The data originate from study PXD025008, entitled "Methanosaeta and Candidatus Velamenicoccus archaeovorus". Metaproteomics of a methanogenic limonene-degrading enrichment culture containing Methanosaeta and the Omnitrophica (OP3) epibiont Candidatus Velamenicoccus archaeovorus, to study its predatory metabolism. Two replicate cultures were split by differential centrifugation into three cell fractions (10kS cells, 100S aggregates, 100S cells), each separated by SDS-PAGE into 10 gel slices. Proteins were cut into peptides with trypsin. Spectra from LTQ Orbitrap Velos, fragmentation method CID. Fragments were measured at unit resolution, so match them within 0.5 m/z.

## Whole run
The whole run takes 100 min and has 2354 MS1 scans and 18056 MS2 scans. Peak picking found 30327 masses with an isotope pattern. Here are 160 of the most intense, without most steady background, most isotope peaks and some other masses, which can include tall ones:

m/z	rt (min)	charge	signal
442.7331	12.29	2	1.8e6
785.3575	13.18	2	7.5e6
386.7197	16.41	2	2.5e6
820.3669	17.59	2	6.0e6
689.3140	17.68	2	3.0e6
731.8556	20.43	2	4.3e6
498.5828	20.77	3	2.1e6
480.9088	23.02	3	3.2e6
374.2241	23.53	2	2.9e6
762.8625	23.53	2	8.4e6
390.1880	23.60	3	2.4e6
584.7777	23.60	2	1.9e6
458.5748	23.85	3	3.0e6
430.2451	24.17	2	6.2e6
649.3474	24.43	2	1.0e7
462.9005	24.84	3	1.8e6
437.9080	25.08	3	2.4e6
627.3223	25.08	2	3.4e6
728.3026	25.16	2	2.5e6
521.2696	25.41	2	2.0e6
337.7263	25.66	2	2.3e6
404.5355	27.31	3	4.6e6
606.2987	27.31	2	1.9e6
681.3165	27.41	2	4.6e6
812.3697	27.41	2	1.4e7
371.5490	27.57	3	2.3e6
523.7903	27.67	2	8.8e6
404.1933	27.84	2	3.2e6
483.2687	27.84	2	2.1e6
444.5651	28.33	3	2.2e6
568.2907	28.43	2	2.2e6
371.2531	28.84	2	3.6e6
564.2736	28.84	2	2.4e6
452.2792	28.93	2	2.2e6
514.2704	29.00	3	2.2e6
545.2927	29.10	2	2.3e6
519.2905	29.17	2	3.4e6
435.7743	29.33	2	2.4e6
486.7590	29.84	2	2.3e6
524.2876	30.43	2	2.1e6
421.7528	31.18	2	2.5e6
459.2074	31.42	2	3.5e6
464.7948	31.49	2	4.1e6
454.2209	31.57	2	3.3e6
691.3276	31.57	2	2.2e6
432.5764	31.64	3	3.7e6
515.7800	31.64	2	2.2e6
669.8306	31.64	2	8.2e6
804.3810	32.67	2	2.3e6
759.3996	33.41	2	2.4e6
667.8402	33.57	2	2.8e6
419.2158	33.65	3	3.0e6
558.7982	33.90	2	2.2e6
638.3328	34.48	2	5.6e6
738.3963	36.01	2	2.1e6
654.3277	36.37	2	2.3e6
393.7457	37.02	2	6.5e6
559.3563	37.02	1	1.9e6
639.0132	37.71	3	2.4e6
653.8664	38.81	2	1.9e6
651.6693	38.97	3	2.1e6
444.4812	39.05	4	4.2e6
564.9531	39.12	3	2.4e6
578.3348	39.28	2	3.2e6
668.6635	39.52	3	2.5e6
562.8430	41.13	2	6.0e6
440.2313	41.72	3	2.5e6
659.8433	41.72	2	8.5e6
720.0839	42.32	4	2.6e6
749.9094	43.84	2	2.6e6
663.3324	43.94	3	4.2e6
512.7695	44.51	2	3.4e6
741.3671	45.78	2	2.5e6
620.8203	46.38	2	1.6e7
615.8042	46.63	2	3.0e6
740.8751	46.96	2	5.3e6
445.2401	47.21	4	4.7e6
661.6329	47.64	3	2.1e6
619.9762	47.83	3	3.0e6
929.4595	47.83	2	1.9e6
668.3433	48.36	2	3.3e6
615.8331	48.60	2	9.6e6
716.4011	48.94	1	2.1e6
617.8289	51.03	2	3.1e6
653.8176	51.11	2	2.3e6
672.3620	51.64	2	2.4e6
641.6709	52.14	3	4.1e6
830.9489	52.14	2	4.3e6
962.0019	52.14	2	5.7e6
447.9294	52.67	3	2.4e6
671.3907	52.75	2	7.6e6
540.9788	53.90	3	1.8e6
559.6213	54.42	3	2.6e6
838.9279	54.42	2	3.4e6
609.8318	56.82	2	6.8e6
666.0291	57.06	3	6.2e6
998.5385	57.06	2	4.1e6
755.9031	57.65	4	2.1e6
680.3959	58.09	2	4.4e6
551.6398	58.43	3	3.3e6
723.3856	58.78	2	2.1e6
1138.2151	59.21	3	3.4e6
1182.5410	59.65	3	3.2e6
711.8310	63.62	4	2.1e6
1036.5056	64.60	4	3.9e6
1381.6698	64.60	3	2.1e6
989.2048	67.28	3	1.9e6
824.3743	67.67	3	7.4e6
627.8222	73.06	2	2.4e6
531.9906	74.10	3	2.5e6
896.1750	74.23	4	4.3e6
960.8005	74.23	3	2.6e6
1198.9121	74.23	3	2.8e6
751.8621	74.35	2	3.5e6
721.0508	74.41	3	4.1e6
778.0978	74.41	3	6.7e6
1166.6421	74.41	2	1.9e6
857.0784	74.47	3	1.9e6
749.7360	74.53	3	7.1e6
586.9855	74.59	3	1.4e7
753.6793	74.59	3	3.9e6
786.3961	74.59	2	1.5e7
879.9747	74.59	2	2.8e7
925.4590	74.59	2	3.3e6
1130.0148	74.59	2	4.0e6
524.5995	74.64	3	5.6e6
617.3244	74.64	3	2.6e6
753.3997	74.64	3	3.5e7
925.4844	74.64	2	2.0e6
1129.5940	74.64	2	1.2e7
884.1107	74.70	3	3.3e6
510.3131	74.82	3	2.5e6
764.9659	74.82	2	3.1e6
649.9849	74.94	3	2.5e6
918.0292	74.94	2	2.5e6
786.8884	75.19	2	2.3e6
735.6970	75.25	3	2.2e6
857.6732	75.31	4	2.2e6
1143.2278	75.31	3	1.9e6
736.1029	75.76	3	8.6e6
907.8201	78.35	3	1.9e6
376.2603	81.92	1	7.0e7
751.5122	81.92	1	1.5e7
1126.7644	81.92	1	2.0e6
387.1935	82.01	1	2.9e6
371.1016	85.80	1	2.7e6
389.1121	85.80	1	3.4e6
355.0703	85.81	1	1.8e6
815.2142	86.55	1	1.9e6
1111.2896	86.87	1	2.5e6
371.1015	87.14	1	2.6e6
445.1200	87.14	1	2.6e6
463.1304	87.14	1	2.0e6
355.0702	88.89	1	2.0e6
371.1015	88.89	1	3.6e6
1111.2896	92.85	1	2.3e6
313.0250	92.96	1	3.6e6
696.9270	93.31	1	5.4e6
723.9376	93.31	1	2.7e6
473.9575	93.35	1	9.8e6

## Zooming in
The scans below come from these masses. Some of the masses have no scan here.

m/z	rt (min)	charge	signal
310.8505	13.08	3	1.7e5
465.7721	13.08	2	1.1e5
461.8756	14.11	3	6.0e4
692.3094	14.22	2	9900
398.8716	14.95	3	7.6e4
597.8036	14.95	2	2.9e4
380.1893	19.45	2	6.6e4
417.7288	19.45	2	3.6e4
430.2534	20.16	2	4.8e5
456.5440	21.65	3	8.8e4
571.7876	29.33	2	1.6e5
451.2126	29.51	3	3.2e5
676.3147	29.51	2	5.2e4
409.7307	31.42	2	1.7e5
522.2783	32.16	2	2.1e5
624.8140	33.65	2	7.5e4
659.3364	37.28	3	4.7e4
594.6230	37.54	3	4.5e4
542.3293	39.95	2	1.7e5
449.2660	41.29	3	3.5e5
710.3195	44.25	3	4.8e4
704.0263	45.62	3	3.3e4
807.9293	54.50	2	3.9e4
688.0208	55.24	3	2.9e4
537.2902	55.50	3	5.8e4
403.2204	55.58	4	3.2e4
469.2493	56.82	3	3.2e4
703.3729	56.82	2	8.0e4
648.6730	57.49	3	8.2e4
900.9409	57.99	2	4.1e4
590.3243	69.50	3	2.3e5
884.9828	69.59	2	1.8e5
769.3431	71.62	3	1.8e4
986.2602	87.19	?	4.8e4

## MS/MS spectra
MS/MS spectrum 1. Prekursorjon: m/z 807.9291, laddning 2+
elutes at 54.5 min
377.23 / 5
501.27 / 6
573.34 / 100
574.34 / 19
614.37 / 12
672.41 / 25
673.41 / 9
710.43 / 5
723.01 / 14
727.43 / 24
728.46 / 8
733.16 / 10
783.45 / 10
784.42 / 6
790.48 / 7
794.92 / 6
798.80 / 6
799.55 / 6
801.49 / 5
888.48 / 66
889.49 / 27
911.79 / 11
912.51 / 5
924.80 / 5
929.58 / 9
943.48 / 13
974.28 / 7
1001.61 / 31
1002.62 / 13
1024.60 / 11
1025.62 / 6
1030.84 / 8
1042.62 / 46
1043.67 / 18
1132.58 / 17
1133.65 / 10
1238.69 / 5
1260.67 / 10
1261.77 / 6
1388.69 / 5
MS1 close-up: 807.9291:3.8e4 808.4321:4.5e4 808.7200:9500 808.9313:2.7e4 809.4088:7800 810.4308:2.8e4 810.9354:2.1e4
Putative IDs: {"LLGAQMISEVPVSDR": "99%"}
What each peak is: 377.23 (y3); 501.27 (y9++); 573.34 (y5); 574.34 (y5 iso1); 614.37 (b6); 672.41 (y6); 673.41 (y6 iso1); 710.43 (b7-NH3); 727.43 (b7); 728.46 (b7 iso1); 783.45 (y7-H2O); 801.49 (y7); 888.48 (y8); 889.49 (y8 iso1); 943.48 (b9); 1001.61 (y9); 1002.62 (y9 iso1); 1024.60 (b10-H2O); 1042.62 (b10); 1043.67 (b10 iso1); 1132.58 (y10); 1133.65 (y10 iso1); 1238.69 (b12); 1260.67 (y11); 1261.77 (y11 iso1); 1388.69 (y13)

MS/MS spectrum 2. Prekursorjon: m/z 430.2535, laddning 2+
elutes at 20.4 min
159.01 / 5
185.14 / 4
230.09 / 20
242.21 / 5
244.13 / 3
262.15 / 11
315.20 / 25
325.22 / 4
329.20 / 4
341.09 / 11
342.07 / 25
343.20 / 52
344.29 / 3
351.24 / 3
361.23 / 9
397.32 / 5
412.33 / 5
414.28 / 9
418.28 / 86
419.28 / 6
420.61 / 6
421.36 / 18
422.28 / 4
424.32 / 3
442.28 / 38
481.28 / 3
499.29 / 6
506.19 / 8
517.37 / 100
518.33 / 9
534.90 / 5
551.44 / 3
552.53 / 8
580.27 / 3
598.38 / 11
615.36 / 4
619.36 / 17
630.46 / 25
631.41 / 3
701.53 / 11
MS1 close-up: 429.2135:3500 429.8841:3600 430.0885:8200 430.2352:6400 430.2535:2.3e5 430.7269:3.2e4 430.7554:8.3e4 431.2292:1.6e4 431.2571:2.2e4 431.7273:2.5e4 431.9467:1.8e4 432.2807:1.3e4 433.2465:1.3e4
Putative IDs: {"TGAIVGVSR": "99%"}
What each peak is: 159.01 (b2); 230.09 (b3); 244.13 (y2-H2O); 262.15 (y2); 315.20 (a4); 325.22 (b4-H2O); 343.20 (b4); 351.24 (y7++); 361.23 (y3); 414.28 (a5); 418.28 (y4); 419.28 (y4 iso1); 421.36 (parent-H2O++); 424.32 (b5-H2O); 442.28 (b5); 481.28 (b6-H2O); 517.37 (y5); 518.33 (y5 iso1); 580.27 (b7-H2O); 598.38 (b7); 630.46 (y6); 631.41 (y6 iso1); 701.53 (y7)

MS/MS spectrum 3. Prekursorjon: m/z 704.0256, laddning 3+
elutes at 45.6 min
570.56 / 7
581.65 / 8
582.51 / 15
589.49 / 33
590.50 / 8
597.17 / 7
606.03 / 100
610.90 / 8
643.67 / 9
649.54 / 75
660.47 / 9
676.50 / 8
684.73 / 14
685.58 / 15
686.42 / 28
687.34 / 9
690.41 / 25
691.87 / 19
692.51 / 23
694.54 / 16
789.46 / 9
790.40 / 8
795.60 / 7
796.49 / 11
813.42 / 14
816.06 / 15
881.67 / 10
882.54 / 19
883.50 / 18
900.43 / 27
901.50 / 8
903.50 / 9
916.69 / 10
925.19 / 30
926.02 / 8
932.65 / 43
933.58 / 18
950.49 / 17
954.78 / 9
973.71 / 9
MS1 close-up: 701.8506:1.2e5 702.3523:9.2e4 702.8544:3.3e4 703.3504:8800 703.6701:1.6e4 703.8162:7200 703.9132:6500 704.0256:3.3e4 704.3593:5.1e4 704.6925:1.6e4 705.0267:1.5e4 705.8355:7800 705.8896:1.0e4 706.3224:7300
Putative IDs: {"LATDNNLASPPLNVTSEEPK": "90%"}
What each peak is: 589.49 (y5); 590.50 (y5 iso1); 606.03 (y11++); 649.54 (y12++); 690.41 (y6); 789.46 (y7); 813.42 (b8); 882.54 (b9-H2O); 900.43 (b9); 901.50 (b9 iso1); 903.50 (y8); 925.19 (b18-H2O++)

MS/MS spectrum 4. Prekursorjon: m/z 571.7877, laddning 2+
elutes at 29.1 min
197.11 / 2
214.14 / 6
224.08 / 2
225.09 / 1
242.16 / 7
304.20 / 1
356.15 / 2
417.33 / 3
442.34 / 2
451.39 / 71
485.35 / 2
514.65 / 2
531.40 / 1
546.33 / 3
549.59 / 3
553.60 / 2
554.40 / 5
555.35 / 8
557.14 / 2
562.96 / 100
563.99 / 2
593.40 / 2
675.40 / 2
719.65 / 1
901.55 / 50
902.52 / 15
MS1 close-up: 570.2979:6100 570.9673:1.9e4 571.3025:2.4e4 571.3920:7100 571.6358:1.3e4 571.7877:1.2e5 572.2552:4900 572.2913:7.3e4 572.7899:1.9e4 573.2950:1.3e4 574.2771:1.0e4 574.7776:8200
Putative IDs: {"QIPEEELER": "99%"}
What each peak is: 214.14 (a2); 242.16 (b2); 304.20 (y2); 417.33 (y3); 442.34 (y7-H2O++); 451.39 (y7++); 546.33 (y4); 562.96 (parent-H2O++); 675.40 (y5); 901.55 (y7); 902.52 (y7 iso1)

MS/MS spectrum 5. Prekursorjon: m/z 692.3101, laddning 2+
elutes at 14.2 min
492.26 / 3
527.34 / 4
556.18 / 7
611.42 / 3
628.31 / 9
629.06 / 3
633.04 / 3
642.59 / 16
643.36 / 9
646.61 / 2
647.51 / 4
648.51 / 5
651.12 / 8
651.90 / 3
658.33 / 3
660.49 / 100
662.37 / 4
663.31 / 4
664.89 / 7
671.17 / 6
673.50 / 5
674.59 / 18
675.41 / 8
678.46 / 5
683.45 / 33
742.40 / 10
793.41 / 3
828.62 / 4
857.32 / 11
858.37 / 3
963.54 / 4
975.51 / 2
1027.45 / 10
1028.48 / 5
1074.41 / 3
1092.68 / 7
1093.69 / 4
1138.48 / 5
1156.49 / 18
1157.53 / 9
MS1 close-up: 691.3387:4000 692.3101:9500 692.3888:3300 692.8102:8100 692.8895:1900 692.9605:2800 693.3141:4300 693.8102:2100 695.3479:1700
Putative IDs: {"VKEGIDADM(ox)M(ox)DK": "99%"}
What each peak is: 527.34 (b5); 556.18 (y4); 642.59 (b6 or y11++); 671.17 (y5); 683.45 (parent-H2O++); 742.40 (y6); 828.62 (b8); 857.32 (y7); 858.37 (y7 iso1); 975.51 (b9); 1027.45 (y9); 1028.48 (y9 iso1); 1138.48 (y10-H2O); 1156.49 (y10); 1157.53 (y10 iso1)

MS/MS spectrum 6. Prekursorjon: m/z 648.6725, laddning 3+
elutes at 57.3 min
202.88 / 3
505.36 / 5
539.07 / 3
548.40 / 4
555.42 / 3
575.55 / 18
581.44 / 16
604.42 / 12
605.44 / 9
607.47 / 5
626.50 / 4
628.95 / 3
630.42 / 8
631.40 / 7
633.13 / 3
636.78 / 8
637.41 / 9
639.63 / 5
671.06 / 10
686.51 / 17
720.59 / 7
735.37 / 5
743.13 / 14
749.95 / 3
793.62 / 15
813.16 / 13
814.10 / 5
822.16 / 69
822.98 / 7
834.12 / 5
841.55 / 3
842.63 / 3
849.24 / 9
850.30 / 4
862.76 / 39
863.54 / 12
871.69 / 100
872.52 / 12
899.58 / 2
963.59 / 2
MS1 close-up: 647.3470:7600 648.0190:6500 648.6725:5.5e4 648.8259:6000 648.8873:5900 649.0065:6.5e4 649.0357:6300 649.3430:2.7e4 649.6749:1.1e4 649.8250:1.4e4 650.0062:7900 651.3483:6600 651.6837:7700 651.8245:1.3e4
Putative IDs: {"AMVGTLASHINNMVTGVTK": "99%"}
What each peak is: 505.36 (y5); 555.42 (b6-H2O); 581.44 (y17+++); 604.42 (y6); 607.47 (y11++); 671.06 (b13++); 686.51 (y13++); 720.59 (b14++); 735.37 (y7); 743.13 (y14++); 793.62 (y15++); 813.16 (y16-H2O++); 822.16 (y16++); 849.24 (b17++ or y8); 862.76 (y17-H2O++); 871.69 (y17++); 899.58 (b18++)

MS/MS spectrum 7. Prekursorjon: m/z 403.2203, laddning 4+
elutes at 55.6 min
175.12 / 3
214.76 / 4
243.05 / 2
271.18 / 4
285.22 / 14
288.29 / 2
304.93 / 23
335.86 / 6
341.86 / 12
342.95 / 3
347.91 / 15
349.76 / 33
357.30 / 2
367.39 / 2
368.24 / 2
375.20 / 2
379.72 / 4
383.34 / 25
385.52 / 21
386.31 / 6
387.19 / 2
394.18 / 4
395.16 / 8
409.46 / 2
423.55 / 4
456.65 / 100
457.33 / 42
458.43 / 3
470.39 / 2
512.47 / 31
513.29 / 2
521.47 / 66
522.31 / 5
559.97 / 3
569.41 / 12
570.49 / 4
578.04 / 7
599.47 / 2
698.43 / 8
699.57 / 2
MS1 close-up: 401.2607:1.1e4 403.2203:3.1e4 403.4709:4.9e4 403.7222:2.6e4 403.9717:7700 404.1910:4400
Putative IDs: {"DKLVLEFADKFER": "99%"}
What each peak is: 175.12 (y1); 285.22 (b5++); 304.93 (y7+++); 347.91 (y5++ or y8+++); 349.76 (b6++); 383.34 (y6++); 385.52 (y9+++); 423.55 (b7++); 456.65 (y7++ or y11+++); 512.47 (y8-H2O++); 521.47 (y8++); 569.41 (b5); 570.49 (b5 iso1); 578.04 (y9++); 698.43 (b6); 699.57 (b6 iso1)

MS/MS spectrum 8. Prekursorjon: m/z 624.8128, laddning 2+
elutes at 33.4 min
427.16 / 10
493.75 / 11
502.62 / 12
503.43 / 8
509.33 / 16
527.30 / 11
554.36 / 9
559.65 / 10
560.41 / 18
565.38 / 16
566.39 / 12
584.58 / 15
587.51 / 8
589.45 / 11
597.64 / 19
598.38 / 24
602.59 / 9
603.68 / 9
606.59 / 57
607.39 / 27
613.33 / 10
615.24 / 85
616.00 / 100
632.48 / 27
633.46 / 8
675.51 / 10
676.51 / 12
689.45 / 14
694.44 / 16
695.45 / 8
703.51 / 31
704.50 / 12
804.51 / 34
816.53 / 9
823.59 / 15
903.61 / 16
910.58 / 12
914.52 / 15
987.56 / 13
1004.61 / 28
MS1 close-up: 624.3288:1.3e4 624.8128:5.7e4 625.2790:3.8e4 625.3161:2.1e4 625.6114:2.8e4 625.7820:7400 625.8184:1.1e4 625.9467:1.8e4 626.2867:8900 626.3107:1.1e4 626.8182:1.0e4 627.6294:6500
Putative IDs: {"MLTVDEGSAAVR": "80%"}
What each peak is: 503.43 (y5); 559.65 (y11++); 560.41 (b5 or y6); 616.00 (parent-H2O++); 689.45 (y7 or b6); 804.51 (y8); 903.61 (y9); 987.56 (y10-NH3); 1004.61 (y10)

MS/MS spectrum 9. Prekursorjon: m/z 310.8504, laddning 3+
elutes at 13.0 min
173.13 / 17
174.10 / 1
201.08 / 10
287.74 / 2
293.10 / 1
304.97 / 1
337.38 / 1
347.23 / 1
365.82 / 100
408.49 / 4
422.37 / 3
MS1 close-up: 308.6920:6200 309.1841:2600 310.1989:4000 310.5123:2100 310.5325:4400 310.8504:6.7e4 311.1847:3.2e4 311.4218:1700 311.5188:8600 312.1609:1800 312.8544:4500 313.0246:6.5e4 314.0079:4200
Putative IDs: {"SLGVVKGDR": "99%"}
What each peak is: 173.13 (a2); 201.08 (b2); 365.82 (y7++); 422.37 (y8++)

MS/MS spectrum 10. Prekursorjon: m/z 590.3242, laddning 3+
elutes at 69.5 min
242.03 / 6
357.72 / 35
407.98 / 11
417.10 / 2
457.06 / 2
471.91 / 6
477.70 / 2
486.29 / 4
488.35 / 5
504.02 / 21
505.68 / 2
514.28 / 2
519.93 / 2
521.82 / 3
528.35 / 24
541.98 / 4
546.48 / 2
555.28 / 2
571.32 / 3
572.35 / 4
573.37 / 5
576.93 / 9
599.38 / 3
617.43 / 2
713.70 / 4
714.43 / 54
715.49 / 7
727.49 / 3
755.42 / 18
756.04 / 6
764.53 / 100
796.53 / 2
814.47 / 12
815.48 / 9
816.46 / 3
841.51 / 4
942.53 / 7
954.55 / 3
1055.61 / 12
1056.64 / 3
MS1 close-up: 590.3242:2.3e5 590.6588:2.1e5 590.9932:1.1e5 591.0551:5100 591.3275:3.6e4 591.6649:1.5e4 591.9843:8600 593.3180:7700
Putative IDs: {"GAIPFIQNLTPEAIER": "99%"}
What each peak is: 357.72 (y6++); 486.29 (b5); 488.35 (y4); 521.82 (y9++); 528.35 (b10++); 576.93 (b11++ or y10-H2O++); 617.43 (y5); 714.43 (y6); 715.49 (y6 iso1); 727.49 (b7); 755.42 (y13-H2O++); 764.53 (y13++); 815.48 (y7); 816.46 (y7 iso1); 841.51 (b8); 954.55 (b9); 1055.61 (b10); 1056.64 (b10 iso1)

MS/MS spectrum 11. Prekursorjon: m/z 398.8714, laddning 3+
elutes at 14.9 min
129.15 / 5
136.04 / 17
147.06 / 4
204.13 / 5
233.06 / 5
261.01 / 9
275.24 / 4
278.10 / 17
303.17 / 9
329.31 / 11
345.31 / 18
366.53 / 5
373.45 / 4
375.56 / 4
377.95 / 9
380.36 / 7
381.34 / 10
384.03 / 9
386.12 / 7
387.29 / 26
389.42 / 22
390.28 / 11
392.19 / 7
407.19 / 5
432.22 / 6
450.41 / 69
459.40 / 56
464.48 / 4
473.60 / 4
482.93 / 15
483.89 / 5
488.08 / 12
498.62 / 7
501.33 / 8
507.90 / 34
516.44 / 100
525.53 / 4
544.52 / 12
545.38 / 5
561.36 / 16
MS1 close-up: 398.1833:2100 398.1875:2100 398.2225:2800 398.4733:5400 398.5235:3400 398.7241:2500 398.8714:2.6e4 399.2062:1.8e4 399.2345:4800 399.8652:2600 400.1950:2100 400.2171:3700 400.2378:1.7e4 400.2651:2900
Putative IDs: {"YNEVKEEVGK": "99%"}
What each peak is: 129.15 (y1-H2O); 136.04 (immonium Y); 147.06 (y1); 204.13 (y2); 261.01 (b2-NH3); 278.10 (b2); 303.17 (y3); 345.31 (y6++); 407.19 (b3); 432.22 (y4); 450.41 (y8-H2O++); 459.40 (y8++); 516.44 (y9++); 561.36 (y5)

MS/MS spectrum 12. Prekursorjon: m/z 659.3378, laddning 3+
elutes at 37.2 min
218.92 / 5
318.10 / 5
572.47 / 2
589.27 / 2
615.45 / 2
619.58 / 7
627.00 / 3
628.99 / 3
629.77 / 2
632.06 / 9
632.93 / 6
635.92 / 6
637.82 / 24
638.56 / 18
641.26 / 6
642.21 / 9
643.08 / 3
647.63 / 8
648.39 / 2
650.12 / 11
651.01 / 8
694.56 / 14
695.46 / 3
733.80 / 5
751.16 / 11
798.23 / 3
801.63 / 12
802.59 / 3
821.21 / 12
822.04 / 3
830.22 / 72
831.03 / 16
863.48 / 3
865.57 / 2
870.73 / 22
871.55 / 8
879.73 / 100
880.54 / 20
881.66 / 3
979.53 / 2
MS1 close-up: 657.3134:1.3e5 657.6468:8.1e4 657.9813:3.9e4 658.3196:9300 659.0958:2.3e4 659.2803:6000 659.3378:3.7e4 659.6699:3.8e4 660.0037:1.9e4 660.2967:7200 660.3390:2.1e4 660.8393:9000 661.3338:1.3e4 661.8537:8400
Putative IDs: {"AM(ox)VGTLASHINNM(ox)VTGVTK": "90%"}
What each peak is: 218.92 (b2); 318.10 (b3); 589.27 (b6); 615.45 (y11++); 642.21 (b7-H2O); 643.08 (b7-H2O iso1); 650.12 (y12-H2O++ or y12-NH3++); 694.56 (y13++); 751.16 (y7 or y14++); 801.63 (y15++); 821.21 (y16-H2O++ or y16-NH3++); 830.22 (y16++); 870.73 (y17-H2O++ or y17-NH3++); 879.73 (y17++)

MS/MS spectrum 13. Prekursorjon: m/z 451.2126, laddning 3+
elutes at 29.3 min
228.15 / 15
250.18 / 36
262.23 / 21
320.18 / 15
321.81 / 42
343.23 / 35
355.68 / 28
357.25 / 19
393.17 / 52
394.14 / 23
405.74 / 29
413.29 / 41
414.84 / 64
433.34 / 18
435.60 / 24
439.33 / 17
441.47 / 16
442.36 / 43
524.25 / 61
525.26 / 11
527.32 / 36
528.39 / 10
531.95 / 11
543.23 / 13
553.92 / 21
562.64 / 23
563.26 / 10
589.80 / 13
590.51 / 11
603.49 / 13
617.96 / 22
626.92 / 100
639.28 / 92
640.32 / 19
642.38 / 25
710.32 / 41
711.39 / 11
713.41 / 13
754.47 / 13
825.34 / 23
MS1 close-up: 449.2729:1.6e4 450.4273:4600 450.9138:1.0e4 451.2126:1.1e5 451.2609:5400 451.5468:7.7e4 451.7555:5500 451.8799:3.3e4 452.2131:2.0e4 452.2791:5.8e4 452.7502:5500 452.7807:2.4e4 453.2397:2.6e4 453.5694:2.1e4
Compared with scan 5, this peptide measures about 31.99 Da lighter. Recurring here: that scan's b5. Moved by the same mass: scan 5's y4 to 524.25, y5 to 639.28, y6 to 710.32, y7 to 825.34.
Putative IDs: {"VKEGIDADMMDK": "99%"}
What each peak is: 228.15 (b2); 262.23 (y2); 320.18 (y5++); 321.81 (b6++); 355.68 (y6++); 357.25 (b3 or b7++); 393.17 (y3); 405.74 (b8-H2O++); 413.29 (y7++); 414.84 (b8++); 524.25 (y4); 525.26 (y4 iso1); 527.32 (b5); 528.39 (b5 iso1); 553.92 (y10-H2O++); 562.64 (y10++); 603.49 (b11++); 617.96 (y11-H2O++); 626.92 (y11++); 639.28 (y5); 640.32 (y5 iso1); 642.38 (b6); 710.32 (y6); 711.39 (y6 iso1); 713.41 (b7); 825.34 (y7)

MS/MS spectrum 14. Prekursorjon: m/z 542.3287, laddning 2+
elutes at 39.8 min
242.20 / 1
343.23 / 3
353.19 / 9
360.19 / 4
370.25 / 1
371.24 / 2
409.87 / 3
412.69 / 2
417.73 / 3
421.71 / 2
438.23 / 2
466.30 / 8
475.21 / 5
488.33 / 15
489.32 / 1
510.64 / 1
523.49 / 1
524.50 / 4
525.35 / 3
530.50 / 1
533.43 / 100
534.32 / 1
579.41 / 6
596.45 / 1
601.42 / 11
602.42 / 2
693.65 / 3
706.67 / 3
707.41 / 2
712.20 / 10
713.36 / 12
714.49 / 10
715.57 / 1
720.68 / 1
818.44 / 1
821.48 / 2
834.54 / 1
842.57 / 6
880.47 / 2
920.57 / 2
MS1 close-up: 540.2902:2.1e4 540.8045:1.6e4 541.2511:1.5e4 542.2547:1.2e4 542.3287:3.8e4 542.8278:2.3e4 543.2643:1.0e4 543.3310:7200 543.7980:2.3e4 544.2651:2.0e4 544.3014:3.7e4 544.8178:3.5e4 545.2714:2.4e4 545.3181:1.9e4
Putative IDs: {"QLQLLQNVK": "99%"}
What each peak is: 343.23 (y3-NH3); 353.19 (b3-NH3); 360.19 (y3); 421.71 (y7++); 466.30 (b4-NH3); 488.33 (y4); 489.32 (y4 iso1); 533.43 (parent-H2O++); 579.41 (b5-NH3); 596.45 (b5); 601.42 (y5); 602.42 (y5 iso1); 714.49 (y6); 715.57 (y6 iso1); 842.57 (y7); 920.57 (b8-NH3)

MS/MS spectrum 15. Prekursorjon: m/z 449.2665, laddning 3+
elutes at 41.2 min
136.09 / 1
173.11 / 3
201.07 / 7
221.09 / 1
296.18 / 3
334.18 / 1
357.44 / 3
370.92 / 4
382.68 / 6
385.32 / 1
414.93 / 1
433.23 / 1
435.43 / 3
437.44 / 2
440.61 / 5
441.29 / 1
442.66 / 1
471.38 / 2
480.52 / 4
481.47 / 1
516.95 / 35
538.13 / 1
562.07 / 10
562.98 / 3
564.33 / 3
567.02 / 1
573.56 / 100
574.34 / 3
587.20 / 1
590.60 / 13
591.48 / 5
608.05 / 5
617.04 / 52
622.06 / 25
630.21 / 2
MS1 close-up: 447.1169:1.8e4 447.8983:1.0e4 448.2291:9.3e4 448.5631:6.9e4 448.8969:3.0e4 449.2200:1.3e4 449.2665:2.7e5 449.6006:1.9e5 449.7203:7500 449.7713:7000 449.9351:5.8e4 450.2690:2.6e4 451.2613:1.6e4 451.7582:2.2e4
Putative IDs: {"LSIYEGGLKPIR": "99%"}
What each peak is: 173.11 (a2); 201.07 (b2); 296.18 (b3-H2O); 370.92 (y7++); 382.68 (y10+++); 435.43 (y8++); 516.95 (y9++); 573.56 (y10++); 617.04 (y11++)

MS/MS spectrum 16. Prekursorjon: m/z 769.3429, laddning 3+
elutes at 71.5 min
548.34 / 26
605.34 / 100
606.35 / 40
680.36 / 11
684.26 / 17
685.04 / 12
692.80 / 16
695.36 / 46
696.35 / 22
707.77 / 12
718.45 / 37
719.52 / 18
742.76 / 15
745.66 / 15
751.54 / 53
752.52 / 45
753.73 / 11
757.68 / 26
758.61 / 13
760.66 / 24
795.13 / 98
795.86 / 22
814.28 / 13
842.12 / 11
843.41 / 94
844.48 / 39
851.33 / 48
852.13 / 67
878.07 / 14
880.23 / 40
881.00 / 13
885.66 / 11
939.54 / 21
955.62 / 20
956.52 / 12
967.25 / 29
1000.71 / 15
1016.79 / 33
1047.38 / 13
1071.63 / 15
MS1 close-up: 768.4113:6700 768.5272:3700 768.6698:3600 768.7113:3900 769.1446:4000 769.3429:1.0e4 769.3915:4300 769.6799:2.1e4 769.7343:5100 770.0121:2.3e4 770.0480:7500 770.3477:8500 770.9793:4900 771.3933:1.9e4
Putative IDs: {"SSTFEQAGMFEMGNAIGPFER": "90%"}
What each peak is: 548.34 (y4); 605.34 (y5); 606.35 (y5 iso1); 680.36 (b6); 684.26 (y12++); 718.45 (y6); 719.52 (y6 iso1); 795.13 (b15++); 851.33 (b16++); 878.07 (y16++); 880.23 (b17++); 939.54 (b9)

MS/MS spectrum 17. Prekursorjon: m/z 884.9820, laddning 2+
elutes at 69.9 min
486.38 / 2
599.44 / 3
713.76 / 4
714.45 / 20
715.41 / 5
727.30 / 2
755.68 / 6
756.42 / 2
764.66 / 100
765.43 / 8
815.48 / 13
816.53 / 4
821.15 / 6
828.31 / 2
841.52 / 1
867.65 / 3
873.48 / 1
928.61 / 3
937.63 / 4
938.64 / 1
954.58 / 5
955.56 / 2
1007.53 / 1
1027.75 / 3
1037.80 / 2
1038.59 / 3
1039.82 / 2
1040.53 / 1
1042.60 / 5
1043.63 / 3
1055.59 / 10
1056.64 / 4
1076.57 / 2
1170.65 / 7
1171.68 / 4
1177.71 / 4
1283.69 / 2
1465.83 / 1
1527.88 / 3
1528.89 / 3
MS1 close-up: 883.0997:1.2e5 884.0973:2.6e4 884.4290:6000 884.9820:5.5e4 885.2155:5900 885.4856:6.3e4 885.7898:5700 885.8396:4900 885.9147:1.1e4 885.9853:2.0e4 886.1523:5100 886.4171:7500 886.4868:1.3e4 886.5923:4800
Same neutral mass as scan 10, in a different charge state and at about the same time. The peaks in common include that scan's b5, b8, b9, b10, y6, y7 and y13++.
Putative IDs: {"GAIPFIQNLTPEAIER": "99%"}
What each peak is: 486.38 (b5); 599.44 (b6); 714.45 (y6); 715.41 (y6 iso1); 764.66 (y13++); 815.48 (y7); 816.53 (y7 iso1); 821.15 (y14++); 841.52 (b8); 928.61 (y8); 937.63 (b9-NH3); 938.64 (b9-NH3 iso1); 954.58 (b9); 955.56 (b9 iso1); 1038.59 (b10-NH3); 1042.60 (y9); 1043.63 (y9 iso1); 1055.59 (b10); 1056.64 (b10 iso1); 1170.65 (y10); 1171.68 (y10 iso1); 1283.69 (y11); 1465.83 (b14); 1527.88 (y13); 1528.89 (y13 iso1)

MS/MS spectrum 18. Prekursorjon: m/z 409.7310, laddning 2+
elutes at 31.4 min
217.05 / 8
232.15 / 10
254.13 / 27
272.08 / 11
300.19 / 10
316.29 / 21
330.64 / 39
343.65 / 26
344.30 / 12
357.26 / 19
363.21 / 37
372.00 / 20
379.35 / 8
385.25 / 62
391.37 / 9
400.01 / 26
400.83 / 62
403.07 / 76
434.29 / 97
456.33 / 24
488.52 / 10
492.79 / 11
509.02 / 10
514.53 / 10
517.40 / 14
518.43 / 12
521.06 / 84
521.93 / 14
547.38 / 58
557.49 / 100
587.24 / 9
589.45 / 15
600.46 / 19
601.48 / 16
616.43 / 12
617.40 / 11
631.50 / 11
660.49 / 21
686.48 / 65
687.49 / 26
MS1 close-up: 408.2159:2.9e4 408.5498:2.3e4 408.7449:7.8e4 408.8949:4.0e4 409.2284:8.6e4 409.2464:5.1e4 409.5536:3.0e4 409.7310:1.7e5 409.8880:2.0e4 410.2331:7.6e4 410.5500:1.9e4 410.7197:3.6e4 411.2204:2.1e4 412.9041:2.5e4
Putative IDs: {"ASLIAMGR": "99%"}
What each peak is: 232.15 (y2); 254.13 (b3-H2O); 272.08 (b3); 330.64 (y6++); 363.21 (y3); 385.25 (b4); 400.83 (parent-H2O++); 434.29 (y4); 456.33 (b5); 547.38 (y5); 616.43 (a7); 660.49 (y6)

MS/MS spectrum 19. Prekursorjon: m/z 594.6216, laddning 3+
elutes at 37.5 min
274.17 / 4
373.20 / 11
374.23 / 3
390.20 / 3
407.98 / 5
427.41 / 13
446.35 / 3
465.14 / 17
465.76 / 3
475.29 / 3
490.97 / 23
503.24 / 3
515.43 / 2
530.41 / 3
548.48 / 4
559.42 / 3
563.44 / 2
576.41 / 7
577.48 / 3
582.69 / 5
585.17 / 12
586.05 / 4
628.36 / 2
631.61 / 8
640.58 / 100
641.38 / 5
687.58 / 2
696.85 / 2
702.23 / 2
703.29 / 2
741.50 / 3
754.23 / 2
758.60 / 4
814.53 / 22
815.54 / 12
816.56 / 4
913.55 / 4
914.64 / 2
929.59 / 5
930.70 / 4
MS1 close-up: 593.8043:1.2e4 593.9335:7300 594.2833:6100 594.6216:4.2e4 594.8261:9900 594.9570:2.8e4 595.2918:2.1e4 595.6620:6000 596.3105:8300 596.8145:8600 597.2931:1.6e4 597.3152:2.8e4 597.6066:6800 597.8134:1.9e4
Putative IDs: {"(pyro)-QYDLPSDHRLEAAQR": "85%"}
What each peak is: 373.20 (b3-NH3); 390.20 (b3); 427.41 (y11+++ or y4-H2O); 465.14 (y12+++); 490.97 (y8++); 503.24 (b4); 631.61 (y11-H2O++); 640.58 (y11++); 696.85 (y12++)

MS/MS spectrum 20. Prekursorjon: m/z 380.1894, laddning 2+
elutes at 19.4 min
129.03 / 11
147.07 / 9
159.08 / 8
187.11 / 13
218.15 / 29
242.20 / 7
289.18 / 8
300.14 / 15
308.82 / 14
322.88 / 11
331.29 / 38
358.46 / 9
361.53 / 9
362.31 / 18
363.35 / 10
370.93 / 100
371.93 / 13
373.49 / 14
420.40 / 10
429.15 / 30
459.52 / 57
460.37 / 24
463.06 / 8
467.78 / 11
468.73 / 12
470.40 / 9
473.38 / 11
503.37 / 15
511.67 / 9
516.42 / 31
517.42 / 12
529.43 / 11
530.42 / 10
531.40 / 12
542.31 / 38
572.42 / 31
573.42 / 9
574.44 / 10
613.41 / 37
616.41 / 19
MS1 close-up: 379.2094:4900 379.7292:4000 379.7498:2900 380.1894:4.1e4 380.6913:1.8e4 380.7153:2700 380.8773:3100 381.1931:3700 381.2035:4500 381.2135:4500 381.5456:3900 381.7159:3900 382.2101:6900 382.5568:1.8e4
Putative IDs: unknown

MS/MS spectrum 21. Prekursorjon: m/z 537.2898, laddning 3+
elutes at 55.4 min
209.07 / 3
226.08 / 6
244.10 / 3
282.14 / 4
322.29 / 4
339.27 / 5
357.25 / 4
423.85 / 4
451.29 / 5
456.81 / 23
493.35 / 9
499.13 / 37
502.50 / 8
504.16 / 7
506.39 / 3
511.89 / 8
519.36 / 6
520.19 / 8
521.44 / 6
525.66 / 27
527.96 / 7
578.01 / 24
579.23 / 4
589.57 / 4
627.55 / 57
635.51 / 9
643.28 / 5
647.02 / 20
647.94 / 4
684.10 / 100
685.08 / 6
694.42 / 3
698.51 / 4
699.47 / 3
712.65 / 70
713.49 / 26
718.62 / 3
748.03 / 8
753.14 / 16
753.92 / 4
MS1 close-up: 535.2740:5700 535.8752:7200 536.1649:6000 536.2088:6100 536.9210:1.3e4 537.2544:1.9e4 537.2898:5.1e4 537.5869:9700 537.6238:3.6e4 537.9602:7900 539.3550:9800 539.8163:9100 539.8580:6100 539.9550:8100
Putative IDs: {"DKLVLEFADKFER": "99%"}
What each peak is: 244.10 (b2); 357.25 (b3); 451.29 (y3); 456.81 (y7++); 499.13 (y12+++); 578.01 (y9++); 627.55 (y10++); 684.10 (y11++); 694.42 (y5); 698.51 (b6); 718.62 (b12++); 748.03 (y12++)

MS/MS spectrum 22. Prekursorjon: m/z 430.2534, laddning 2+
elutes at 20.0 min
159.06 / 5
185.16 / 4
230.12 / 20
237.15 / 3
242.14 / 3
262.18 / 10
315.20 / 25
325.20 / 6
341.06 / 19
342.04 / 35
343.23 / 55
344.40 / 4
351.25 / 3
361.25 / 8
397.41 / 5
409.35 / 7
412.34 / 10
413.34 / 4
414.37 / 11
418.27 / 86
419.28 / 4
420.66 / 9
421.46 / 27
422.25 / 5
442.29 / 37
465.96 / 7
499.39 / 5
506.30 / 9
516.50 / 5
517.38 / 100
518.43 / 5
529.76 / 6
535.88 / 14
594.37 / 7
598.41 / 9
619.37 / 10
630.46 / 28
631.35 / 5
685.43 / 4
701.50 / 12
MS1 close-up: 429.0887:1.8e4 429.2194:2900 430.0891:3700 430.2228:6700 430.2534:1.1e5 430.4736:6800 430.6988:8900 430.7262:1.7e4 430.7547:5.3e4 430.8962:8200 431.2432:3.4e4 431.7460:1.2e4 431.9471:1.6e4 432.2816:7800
Same precursor as scan 2 and at about the same time. Recurring here: that scan's b7, y2, y3, y4, y5, y6, y7 and y7++.
Putative IDs: {"TGAIVGVSR": "99%"}
What each peak is: 159.06 (b2); 230.12 (b3); 262.18 (y2); 315.20 (a4); 325.20 (b4-H2O); 343.23 (b4); 351.25 (y7++); 361.25 (y3); 418.27 (y4); 419.28 (y4 iso1); 421.46 (parent-H2O++); 442.29 (b5); 517.38 (y5); 518.43 (y5 iso1); 598.41 (b7); 630.46 (y6); 631.35 (y6 iso1); 685.43 (b8); 701.50 (y7)

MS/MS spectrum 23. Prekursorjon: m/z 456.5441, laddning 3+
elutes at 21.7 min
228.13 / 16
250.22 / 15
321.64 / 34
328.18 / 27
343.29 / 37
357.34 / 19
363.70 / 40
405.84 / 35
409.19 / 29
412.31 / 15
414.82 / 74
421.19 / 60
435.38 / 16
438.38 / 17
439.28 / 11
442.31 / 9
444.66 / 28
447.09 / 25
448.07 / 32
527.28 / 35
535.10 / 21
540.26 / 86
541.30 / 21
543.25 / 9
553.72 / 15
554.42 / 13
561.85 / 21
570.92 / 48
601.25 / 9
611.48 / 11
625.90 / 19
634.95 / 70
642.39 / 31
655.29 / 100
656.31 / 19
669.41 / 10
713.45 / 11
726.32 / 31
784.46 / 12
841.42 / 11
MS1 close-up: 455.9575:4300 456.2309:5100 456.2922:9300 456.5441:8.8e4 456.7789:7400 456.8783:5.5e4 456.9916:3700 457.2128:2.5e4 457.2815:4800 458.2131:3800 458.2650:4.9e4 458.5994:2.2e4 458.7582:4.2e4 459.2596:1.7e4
Against scan 5, the neutral mass is about 16.00 Da lighter. Recurring here: that scan's b5. Moved by the same mass: scan 5's y4 to 540.26, y5 to 655.29, y6 to 726.32, y7 to 841.42.
Putative IDs: {"VKEGIDADMM(ox)DK": "90%", "VKEGIDADM(ox)MDK": "10%"}
Positional isomers that this scan does not fully resolve.
What each peak is, assuming the first: 228.13 (b2); 321.64 (b6++); 328.18 (y5++); 357.34 (b3 or b7++); 363.70 (y6++); 405.84 (b8-H2O++); 409.19 (y3); 412.31 (y7-H2O++); 414.82 (b8++); 421.19 (y7++); 527.28 (b5); 540.26 (y4); 541.30 (y4 iso1); 553.72 (b10++); 561.85 (y10-H2O++); 570.92 (y10++); 611.48 (b11++); 625.90 (y11-H2O++); 634.95 (y11++); 642.39 (b6); 655.29 (y5); 656.31 (y5 iso1); 713.45 (b7); 726.32 (y6); 841.42 (y7)

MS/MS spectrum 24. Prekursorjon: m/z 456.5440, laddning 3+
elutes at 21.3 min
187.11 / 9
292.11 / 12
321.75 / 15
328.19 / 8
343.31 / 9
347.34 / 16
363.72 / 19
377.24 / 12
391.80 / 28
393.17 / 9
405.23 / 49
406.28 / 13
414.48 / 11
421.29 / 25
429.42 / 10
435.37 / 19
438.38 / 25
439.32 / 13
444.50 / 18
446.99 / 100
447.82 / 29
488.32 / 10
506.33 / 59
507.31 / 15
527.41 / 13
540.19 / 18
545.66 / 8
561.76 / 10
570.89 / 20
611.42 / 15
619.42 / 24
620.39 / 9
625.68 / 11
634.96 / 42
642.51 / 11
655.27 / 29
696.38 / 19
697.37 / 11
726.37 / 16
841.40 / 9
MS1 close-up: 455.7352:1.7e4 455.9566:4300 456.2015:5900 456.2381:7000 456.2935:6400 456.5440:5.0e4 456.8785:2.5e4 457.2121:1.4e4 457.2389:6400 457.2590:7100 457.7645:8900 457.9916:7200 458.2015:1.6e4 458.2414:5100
Same precursor as scan 23 and at about the same time. A modification may sit on another residue here, which would move the fragments between the two sites. Recurring here: scan 23's y5, y5++, y6, y6++, y7, y7++, y10++ and y11++.
Putative IDs: {"VKEGIDADM(ox)MDK": "95%"}
What each peak is: 321.75 (b6++); 328.19 (y5++); 363.72 (y6++); 393.17 (y3); 414.48 (b4 or b8++); 421.29 (y7++); 488.32 (b9++); 506.33 (y9++); 527.41 (b5); 540.19 (y4); 545.66 (b10-NH3++); 570.89 (y10++); 611.42 (b11++); 634.96 (y11++); 642.51 (b6); 655.27 (y5); 726.37 (y6); 841.40 (y7)

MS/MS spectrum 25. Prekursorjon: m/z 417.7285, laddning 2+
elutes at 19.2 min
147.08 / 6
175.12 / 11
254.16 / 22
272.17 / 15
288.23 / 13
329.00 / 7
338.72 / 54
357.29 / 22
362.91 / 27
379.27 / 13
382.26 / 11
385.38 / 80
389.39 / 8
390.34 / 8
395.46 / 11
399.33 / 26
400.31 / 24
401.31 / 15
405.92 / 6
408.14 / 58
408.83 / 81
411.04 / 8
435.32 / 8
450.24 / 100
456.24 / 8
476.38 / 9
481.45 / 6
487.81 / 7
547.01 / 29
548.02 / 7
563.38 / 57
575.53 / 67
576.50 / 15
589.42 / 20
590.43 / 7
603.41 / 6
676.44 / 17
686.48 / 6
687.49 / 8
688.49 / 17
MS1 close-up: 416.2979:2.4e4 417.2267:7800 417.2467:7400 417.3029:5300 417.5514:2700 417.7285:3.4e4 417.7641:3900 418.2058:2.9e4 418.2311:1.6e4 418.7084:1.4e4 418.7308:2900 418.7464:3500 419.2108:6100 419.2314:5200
Compared with scan 18, the neutral mass is about 16.00 Da heavier. Recurring here: scan 18's b3, b4 and b5. Shifted by that mass, divided by the ion's charge: scan 18's y3 to 379.27, y4 to 450.24, y5 to 563.38, y6 to 676.44, y6++ to 338.72.
Putative IDs: {"ASLIAM(ox)GR": "99%"}
What each peak is: 175.12 (y1); 254.16 (b3-H2O); 272.17 (b3); 338.72 (y6++); 357.29 (a4); 379.27 (y3); 382.26 (y7++); 385.38 (b4); 408.83 (parent-H2O++); 450.24 (y4); 456.24 (b5); 563.38 (y5); 603.41 (b6); 676.44 (y6)

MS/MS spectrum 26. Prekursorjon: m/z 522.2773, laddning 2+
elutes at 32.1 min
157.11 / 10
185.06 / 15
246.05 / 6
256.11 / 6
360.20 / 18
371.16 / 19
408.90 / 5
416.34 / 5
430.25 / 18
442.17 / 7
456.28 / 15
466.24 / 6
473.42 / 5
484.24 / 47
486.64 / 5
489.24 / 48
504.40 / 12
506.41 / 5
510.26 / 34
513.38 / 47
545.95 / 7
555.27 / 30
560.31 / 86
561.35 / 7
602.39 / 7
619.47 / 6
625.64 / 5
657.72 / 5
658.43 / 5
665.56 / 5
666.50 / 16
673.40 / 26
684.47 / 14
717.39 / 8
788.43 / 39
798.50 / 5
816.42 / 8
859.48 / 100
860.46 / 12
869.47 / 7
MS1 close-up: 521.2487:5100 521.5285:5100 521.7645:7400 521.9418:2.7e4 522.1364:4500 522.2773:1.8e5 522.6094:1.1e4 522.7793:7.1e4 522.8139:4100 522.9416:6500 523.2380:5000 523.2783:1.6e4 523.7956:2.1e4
Putative IDs: {"AIADLAENAR": "99%"}
What each peak is: 157.11 (a2 or y1-H2O); 185.06 (b2); 246.05 (y2); 256.11 (b3); 360.20 (y3); 371.16 (b4); 430.25 (y8++); 456.28 (a5); 466.24 (b5-H2O); 484.24 (b5); 489.24 (y4); 513.38 (parent-H2O++); 555.27 (b6); 560.31 (y5); 561.35 (y5 iso1); 673.40 (y6); 684.47 (b7); 788.43 (y7); 798.50 (b8); 859.48 (y8); 860.46 (y8 iso1); 869.47 (b9)

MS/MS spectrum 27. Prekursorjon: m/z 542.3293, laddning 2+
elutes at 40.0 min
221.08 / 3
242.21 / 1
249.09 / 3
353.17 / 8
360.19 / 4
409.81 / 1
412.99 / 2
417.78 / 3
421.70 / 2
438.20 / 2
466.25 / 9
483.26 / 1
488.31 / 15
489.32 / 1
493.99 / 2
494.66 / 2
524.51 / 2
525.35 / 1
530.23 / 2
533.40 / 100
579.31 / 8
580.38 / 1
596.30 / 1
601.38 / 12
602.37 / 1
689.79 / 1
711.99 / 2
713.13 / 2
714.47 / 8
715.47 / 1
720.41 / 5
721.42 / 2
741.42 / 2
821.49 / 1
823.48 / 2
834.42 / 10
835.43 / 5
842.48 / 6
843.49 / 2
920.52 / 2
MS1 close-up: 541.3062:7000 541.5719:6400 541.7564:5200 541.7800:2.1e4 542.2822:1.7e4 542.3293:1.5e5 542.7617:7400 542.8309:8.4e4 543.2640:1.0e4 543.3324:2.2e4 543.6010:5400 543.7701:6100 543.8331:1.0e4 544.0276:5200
The same precursor as scan 14 and at about the same time. Recurring here: scan 14's y3, y4, y5, y6 and y7.
Putative IDs: {"QLQLLQNVK": "99%"}
What each peak is: 353.17 (b3-NH3); 360.19 (y3); 466.25 (b4-NH3); 488.31 (y4); 489.32 (y4 iso1); 533.40 (parent-H2O++); 579.31 (b5-NH3); 580.38 (b5-NH3 iso1); 601.38 (y5); 602.37 (y5 iso1); 714.47 (y6); 715.47 (y6 iso1); 842.48 (y7); 843.49 (y7 iso1); 920.52 (b8-NH3)

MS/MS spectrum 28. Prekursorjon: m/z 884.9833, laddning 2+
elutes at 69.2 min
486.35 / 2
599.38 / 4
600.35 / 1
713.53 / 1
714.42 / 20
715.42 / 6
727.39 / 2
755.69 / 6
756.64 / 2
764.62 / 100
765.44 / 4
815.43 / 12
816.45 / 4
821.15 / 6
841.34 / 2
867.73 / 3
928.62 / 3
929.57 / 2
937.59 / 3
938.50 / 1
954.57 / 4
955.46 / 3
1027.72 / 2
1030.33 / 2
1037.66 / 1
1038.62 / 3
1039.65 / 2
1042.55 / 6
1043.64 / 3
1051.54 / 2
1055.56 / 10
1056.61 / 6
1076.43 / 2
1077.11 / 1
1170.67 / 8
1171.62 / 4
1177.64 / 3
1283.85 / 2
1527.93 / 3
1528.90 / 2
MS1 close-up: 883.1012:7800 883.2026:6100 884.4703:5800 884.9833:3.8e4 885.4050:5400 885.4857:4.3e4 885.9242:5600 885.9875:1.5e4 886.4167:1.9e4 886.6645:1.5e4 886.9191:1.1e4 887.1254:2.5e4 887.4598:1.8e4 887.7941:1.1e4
The same neutral mass as scan 10, at another charge and at about the same time. Recurring here: scan 10's b5, b9, b10, y6, y7 and y13++.
Putative IDs: {"GAIPFIQNLTPEAIER": "99%"}
What each peak is: 486.35 (b5); 714.42 (y6); 715.42 (y6 iso1); 764.62 (y13++); 815.43 (y7); 816.45 (y7 iso1); 821.15 (y14++); 928.62 (y8); 929.57 (y8 iso1); 937.59 (b9-NH3); 938.50 (b9-NH3 iso1); 954.57 (b9); 955.46 (b9 iso1); 1038.62 (b10-NH3); 1039.65 (b10-NH3 iso1); 1042.55 (y9); 1043.64 (y9 iso1); 1055.56 (b10); 1056.61 (b10 iso1); 1170.67 (y10); 1171.62 (y10 iso1); 1527.93 (y13); 1528.90 (y13 iso1)

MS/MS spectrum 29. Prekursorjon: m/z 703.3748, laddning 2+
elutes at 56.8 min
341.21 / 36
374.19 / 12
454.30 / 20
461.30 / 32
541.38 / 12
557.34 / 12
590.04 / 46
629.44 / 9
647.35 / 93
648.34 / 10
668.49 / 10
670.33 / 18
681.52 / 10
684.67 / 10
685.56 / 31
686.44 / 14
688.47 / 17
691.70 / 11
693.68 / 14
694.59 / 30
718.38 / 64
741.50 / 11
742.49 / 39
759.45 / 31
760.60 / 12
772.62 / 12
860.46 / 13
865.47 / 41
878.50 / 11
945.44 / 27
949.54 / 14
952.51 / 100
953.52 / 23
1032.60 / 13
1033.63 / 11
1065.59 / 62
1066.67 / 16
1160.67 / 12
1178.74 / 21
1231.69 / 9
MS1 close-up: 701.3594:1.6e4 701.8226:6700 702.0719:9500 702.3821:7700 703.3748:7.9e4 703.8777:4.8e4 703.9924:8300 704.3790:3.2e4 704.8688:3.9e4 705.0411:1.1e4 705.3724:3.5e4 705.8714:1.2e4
Putative IDs: {"NLLLSFAGESQAR": "99%"}
What each peak is: 341.21 (b3); 374.19 (y3); 454.30 (b4); 461.30 (y4); 541.38 (b5); 590.04 (y11++); 629.44 (y6-H2O); 647.35 (y6); 648.34 (y6 iso1); 688.47 (b6); 694.59 (parent-H2O++); 718.38 (y7); 741.50 (b7-H2O); 742.49 (b7-NH3); 759.45 (b7); 760.60 (b7 iso1); 865.47 (y8); 945.44 (b9); 952.51 (y9); 953.52 (y9 iso1); 1032.60 (b10); 1065.59 (y10); 1066.67 (y10 iso1); 1160.67 (b11); 1178.74 (y11); 1231.69 (b12)

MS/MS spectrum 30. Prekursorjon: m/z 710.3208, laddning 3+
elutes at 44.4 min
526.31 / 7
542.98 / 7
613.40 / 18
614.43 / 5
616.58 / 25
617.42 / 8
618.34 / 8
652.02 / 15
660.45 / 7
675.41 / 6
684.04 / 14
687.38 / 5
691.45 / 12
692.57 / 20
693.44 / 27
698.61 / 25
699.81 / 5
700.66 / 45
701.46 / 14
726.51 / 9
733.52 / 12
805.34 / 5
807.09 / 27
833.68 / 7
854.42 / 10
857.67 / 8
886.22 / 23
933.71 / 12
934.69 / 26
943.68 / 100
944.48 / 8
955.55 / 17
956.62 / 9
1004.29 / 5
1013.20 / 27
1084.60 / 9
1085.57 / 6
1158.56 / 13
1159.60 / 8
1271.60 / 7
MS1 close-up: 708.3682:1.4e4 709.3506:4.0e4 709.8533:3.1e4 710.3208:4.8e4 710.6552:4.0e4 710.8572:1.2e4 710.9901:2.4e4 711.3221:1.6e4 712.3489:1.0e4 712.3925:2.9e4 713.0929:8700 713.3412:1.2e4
Putative IDs: {"NEDGTFVMGVNEDKYDPAK": "90%"}
What each peak is: 618.34 (y11++); 684.04 (y12++); 733.52 (y13++); 807.09 (y14++); 857.67 (y15++); 886.22 (y16++); 943.68 (y17++)

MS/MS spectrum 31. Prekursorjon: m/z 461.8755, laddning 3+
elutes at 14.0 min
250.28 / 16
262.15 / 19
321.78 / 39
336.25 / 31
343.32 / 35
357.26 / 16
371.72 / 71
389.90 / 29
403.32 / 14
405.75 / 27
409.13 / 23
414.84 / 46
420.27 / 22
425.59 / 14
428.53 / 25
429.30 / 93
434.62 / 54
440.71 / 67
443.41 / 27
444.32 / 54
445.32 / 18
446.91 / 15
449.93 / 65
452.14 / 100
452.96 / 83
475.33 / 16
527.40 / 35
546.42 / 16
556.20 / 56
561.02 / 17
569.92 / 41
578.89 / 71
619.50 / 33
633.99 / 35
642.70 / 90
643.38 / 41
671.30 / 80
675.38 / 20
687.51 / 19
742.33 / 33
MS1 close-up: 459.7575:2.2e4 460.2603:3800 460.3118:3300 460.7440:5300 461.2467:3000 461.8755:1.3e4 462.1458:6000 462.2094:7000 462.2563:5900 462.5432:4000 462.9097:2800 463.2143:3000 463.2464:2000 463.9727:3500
Same neutral mass as scan 5, at another charge and at about the same time. Shared peaks include scan 5's b5, y4, y5 and y6.
Putative IDs: {"VKEGIDADM(ox)M(ox)DK": "99%"}
What each peak is: 262.15 (y2); 321.78 (b6++); 357.26 (b3 or b7++); 371.72 (y6++); 405.75 (b8-H2O++); 409.13 (y3); 414.84 (b8++); 420.27 (y7-H2O++); 429.30 (y7++); 527.40 (b5); 556.20 (y4); 578.89 (y10++); 619.50 (b11++); 642.70 (y11++); 671.30 (y5); 742.33 (y6)

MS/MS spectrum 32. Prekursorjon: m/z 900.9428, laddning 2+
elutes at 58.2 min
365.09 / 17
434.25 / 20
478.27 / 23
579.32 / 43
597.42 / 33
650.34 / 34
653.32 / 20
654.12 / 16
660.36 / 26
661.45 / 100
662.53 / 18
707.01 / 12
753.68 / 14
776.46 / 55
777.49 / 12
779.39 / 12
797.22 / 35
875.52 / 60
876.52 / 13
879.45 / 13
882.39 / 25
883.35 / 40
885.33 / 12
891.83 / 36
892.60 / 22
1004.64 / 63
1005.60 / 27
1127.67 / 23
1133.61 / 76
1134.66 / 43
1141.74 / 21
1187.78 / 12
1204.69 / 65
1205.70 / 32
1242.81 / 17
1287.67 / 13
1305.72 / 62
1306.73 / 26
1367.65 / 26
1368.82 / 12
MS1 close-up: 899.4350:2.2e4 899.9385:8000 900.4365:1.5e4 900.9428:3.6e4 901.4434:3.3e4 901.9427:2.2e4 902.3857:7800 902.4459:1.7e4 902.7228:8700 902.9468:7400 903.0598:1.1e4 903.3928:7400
Putative IDs: {"(pyro)-QPSSLTAEEVDNIMKR": "99%"}
What each peak is: 365.09 (b4-H2O); 434.25 (y3); 478.27 (b5-H2O); 579.32 (b6-H2O); 597.42 (b6); 650.34 (b7-H2O); 653.32 (y11++); 661.45 (y5); 662.53 (y5 iso1); 753.68 (y13++); 776.46 (y6); 777.49 (y6 iso1); 779.39 (b8-H2O); 797.22 (y14++); 875.52 (y7); 876.52 (y7 iso1); 891.83 (parent-H2O++); 1004.64 (y8); 1005.60 (y8 iso1); 1133.61 (y9); 1134.66 (y9 iso1); 1204.69 (y10); 1205.70 (y10 iso1); 1287.67 (y11-H2O); 1305.72 (y11); 1306.73 (y11 iso1); 1367.65 (b13); 1368.82 (b13 iso1)

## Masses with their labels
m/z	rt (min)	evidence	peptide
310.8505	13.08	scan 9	SLGVVKGDR
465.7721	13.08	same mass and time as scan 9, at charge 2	SLGVVKGDR
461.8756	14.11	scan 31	VKEGIDADM(ox)M(ox)DK
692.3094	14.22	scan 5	VKEGIDADM(ox)M(ox)DK
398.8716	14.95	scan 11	YNEVKEEVGK
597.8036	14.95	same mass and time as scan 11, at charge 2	YNEVKEEVGK
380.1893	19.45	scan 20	not assigned
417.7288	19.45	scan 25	ASLIAM(ox)GR
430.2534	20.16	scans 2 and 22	TGAIVGVSR
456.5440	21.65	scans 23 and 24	VKEGIDADM(ox)MDK
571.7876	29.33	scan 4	QIPEEELER
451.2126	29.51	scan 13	VKEGIDADMMDK
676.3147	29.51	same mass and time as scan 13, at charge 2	VKEGIDADMMDK
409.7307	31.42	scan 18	ASLIAMGR
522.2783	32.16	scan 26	AIADLAENAR
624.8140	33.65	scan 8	MLTVDEGSAAVR (uncertain)
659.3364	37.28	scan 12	AM(ox)VGTLASHINNM(ox)VTGVTK
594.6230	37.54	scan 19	(pyro)-QYDLPSDHRLEAAQR
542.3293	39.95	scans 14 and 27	QLQLLQNVK
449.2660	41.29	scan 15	LSIYEGGLKPIR
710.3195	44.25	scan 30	NEDGTFVMGVNEDKYDPAK
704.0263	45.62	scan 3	LATDNNLASPPLNVTSEEPK
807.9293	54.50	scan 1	LLGAQMISEVPVSDR
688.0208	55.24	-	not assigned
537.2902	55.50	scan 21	DKLVLEFADKFER
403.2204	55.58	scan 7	DKLVLEFADKFER
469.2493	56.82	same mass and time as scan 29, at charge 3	NLLLSFAGESQAR
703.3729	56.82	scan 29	NLLLSFAGESQAR
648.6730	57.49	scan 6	AMVGTLASHINNMVTGVTK
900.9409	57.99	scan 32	(pyro)-QPSSLTAEEVDNIMKR
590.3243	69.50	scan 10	GAIPFIQNLTPEAIER
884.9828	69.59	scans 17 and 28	GAIPFIQNLTPEAIER
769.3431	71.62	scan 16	SSTFEQAGMFEMGNAIGPFER
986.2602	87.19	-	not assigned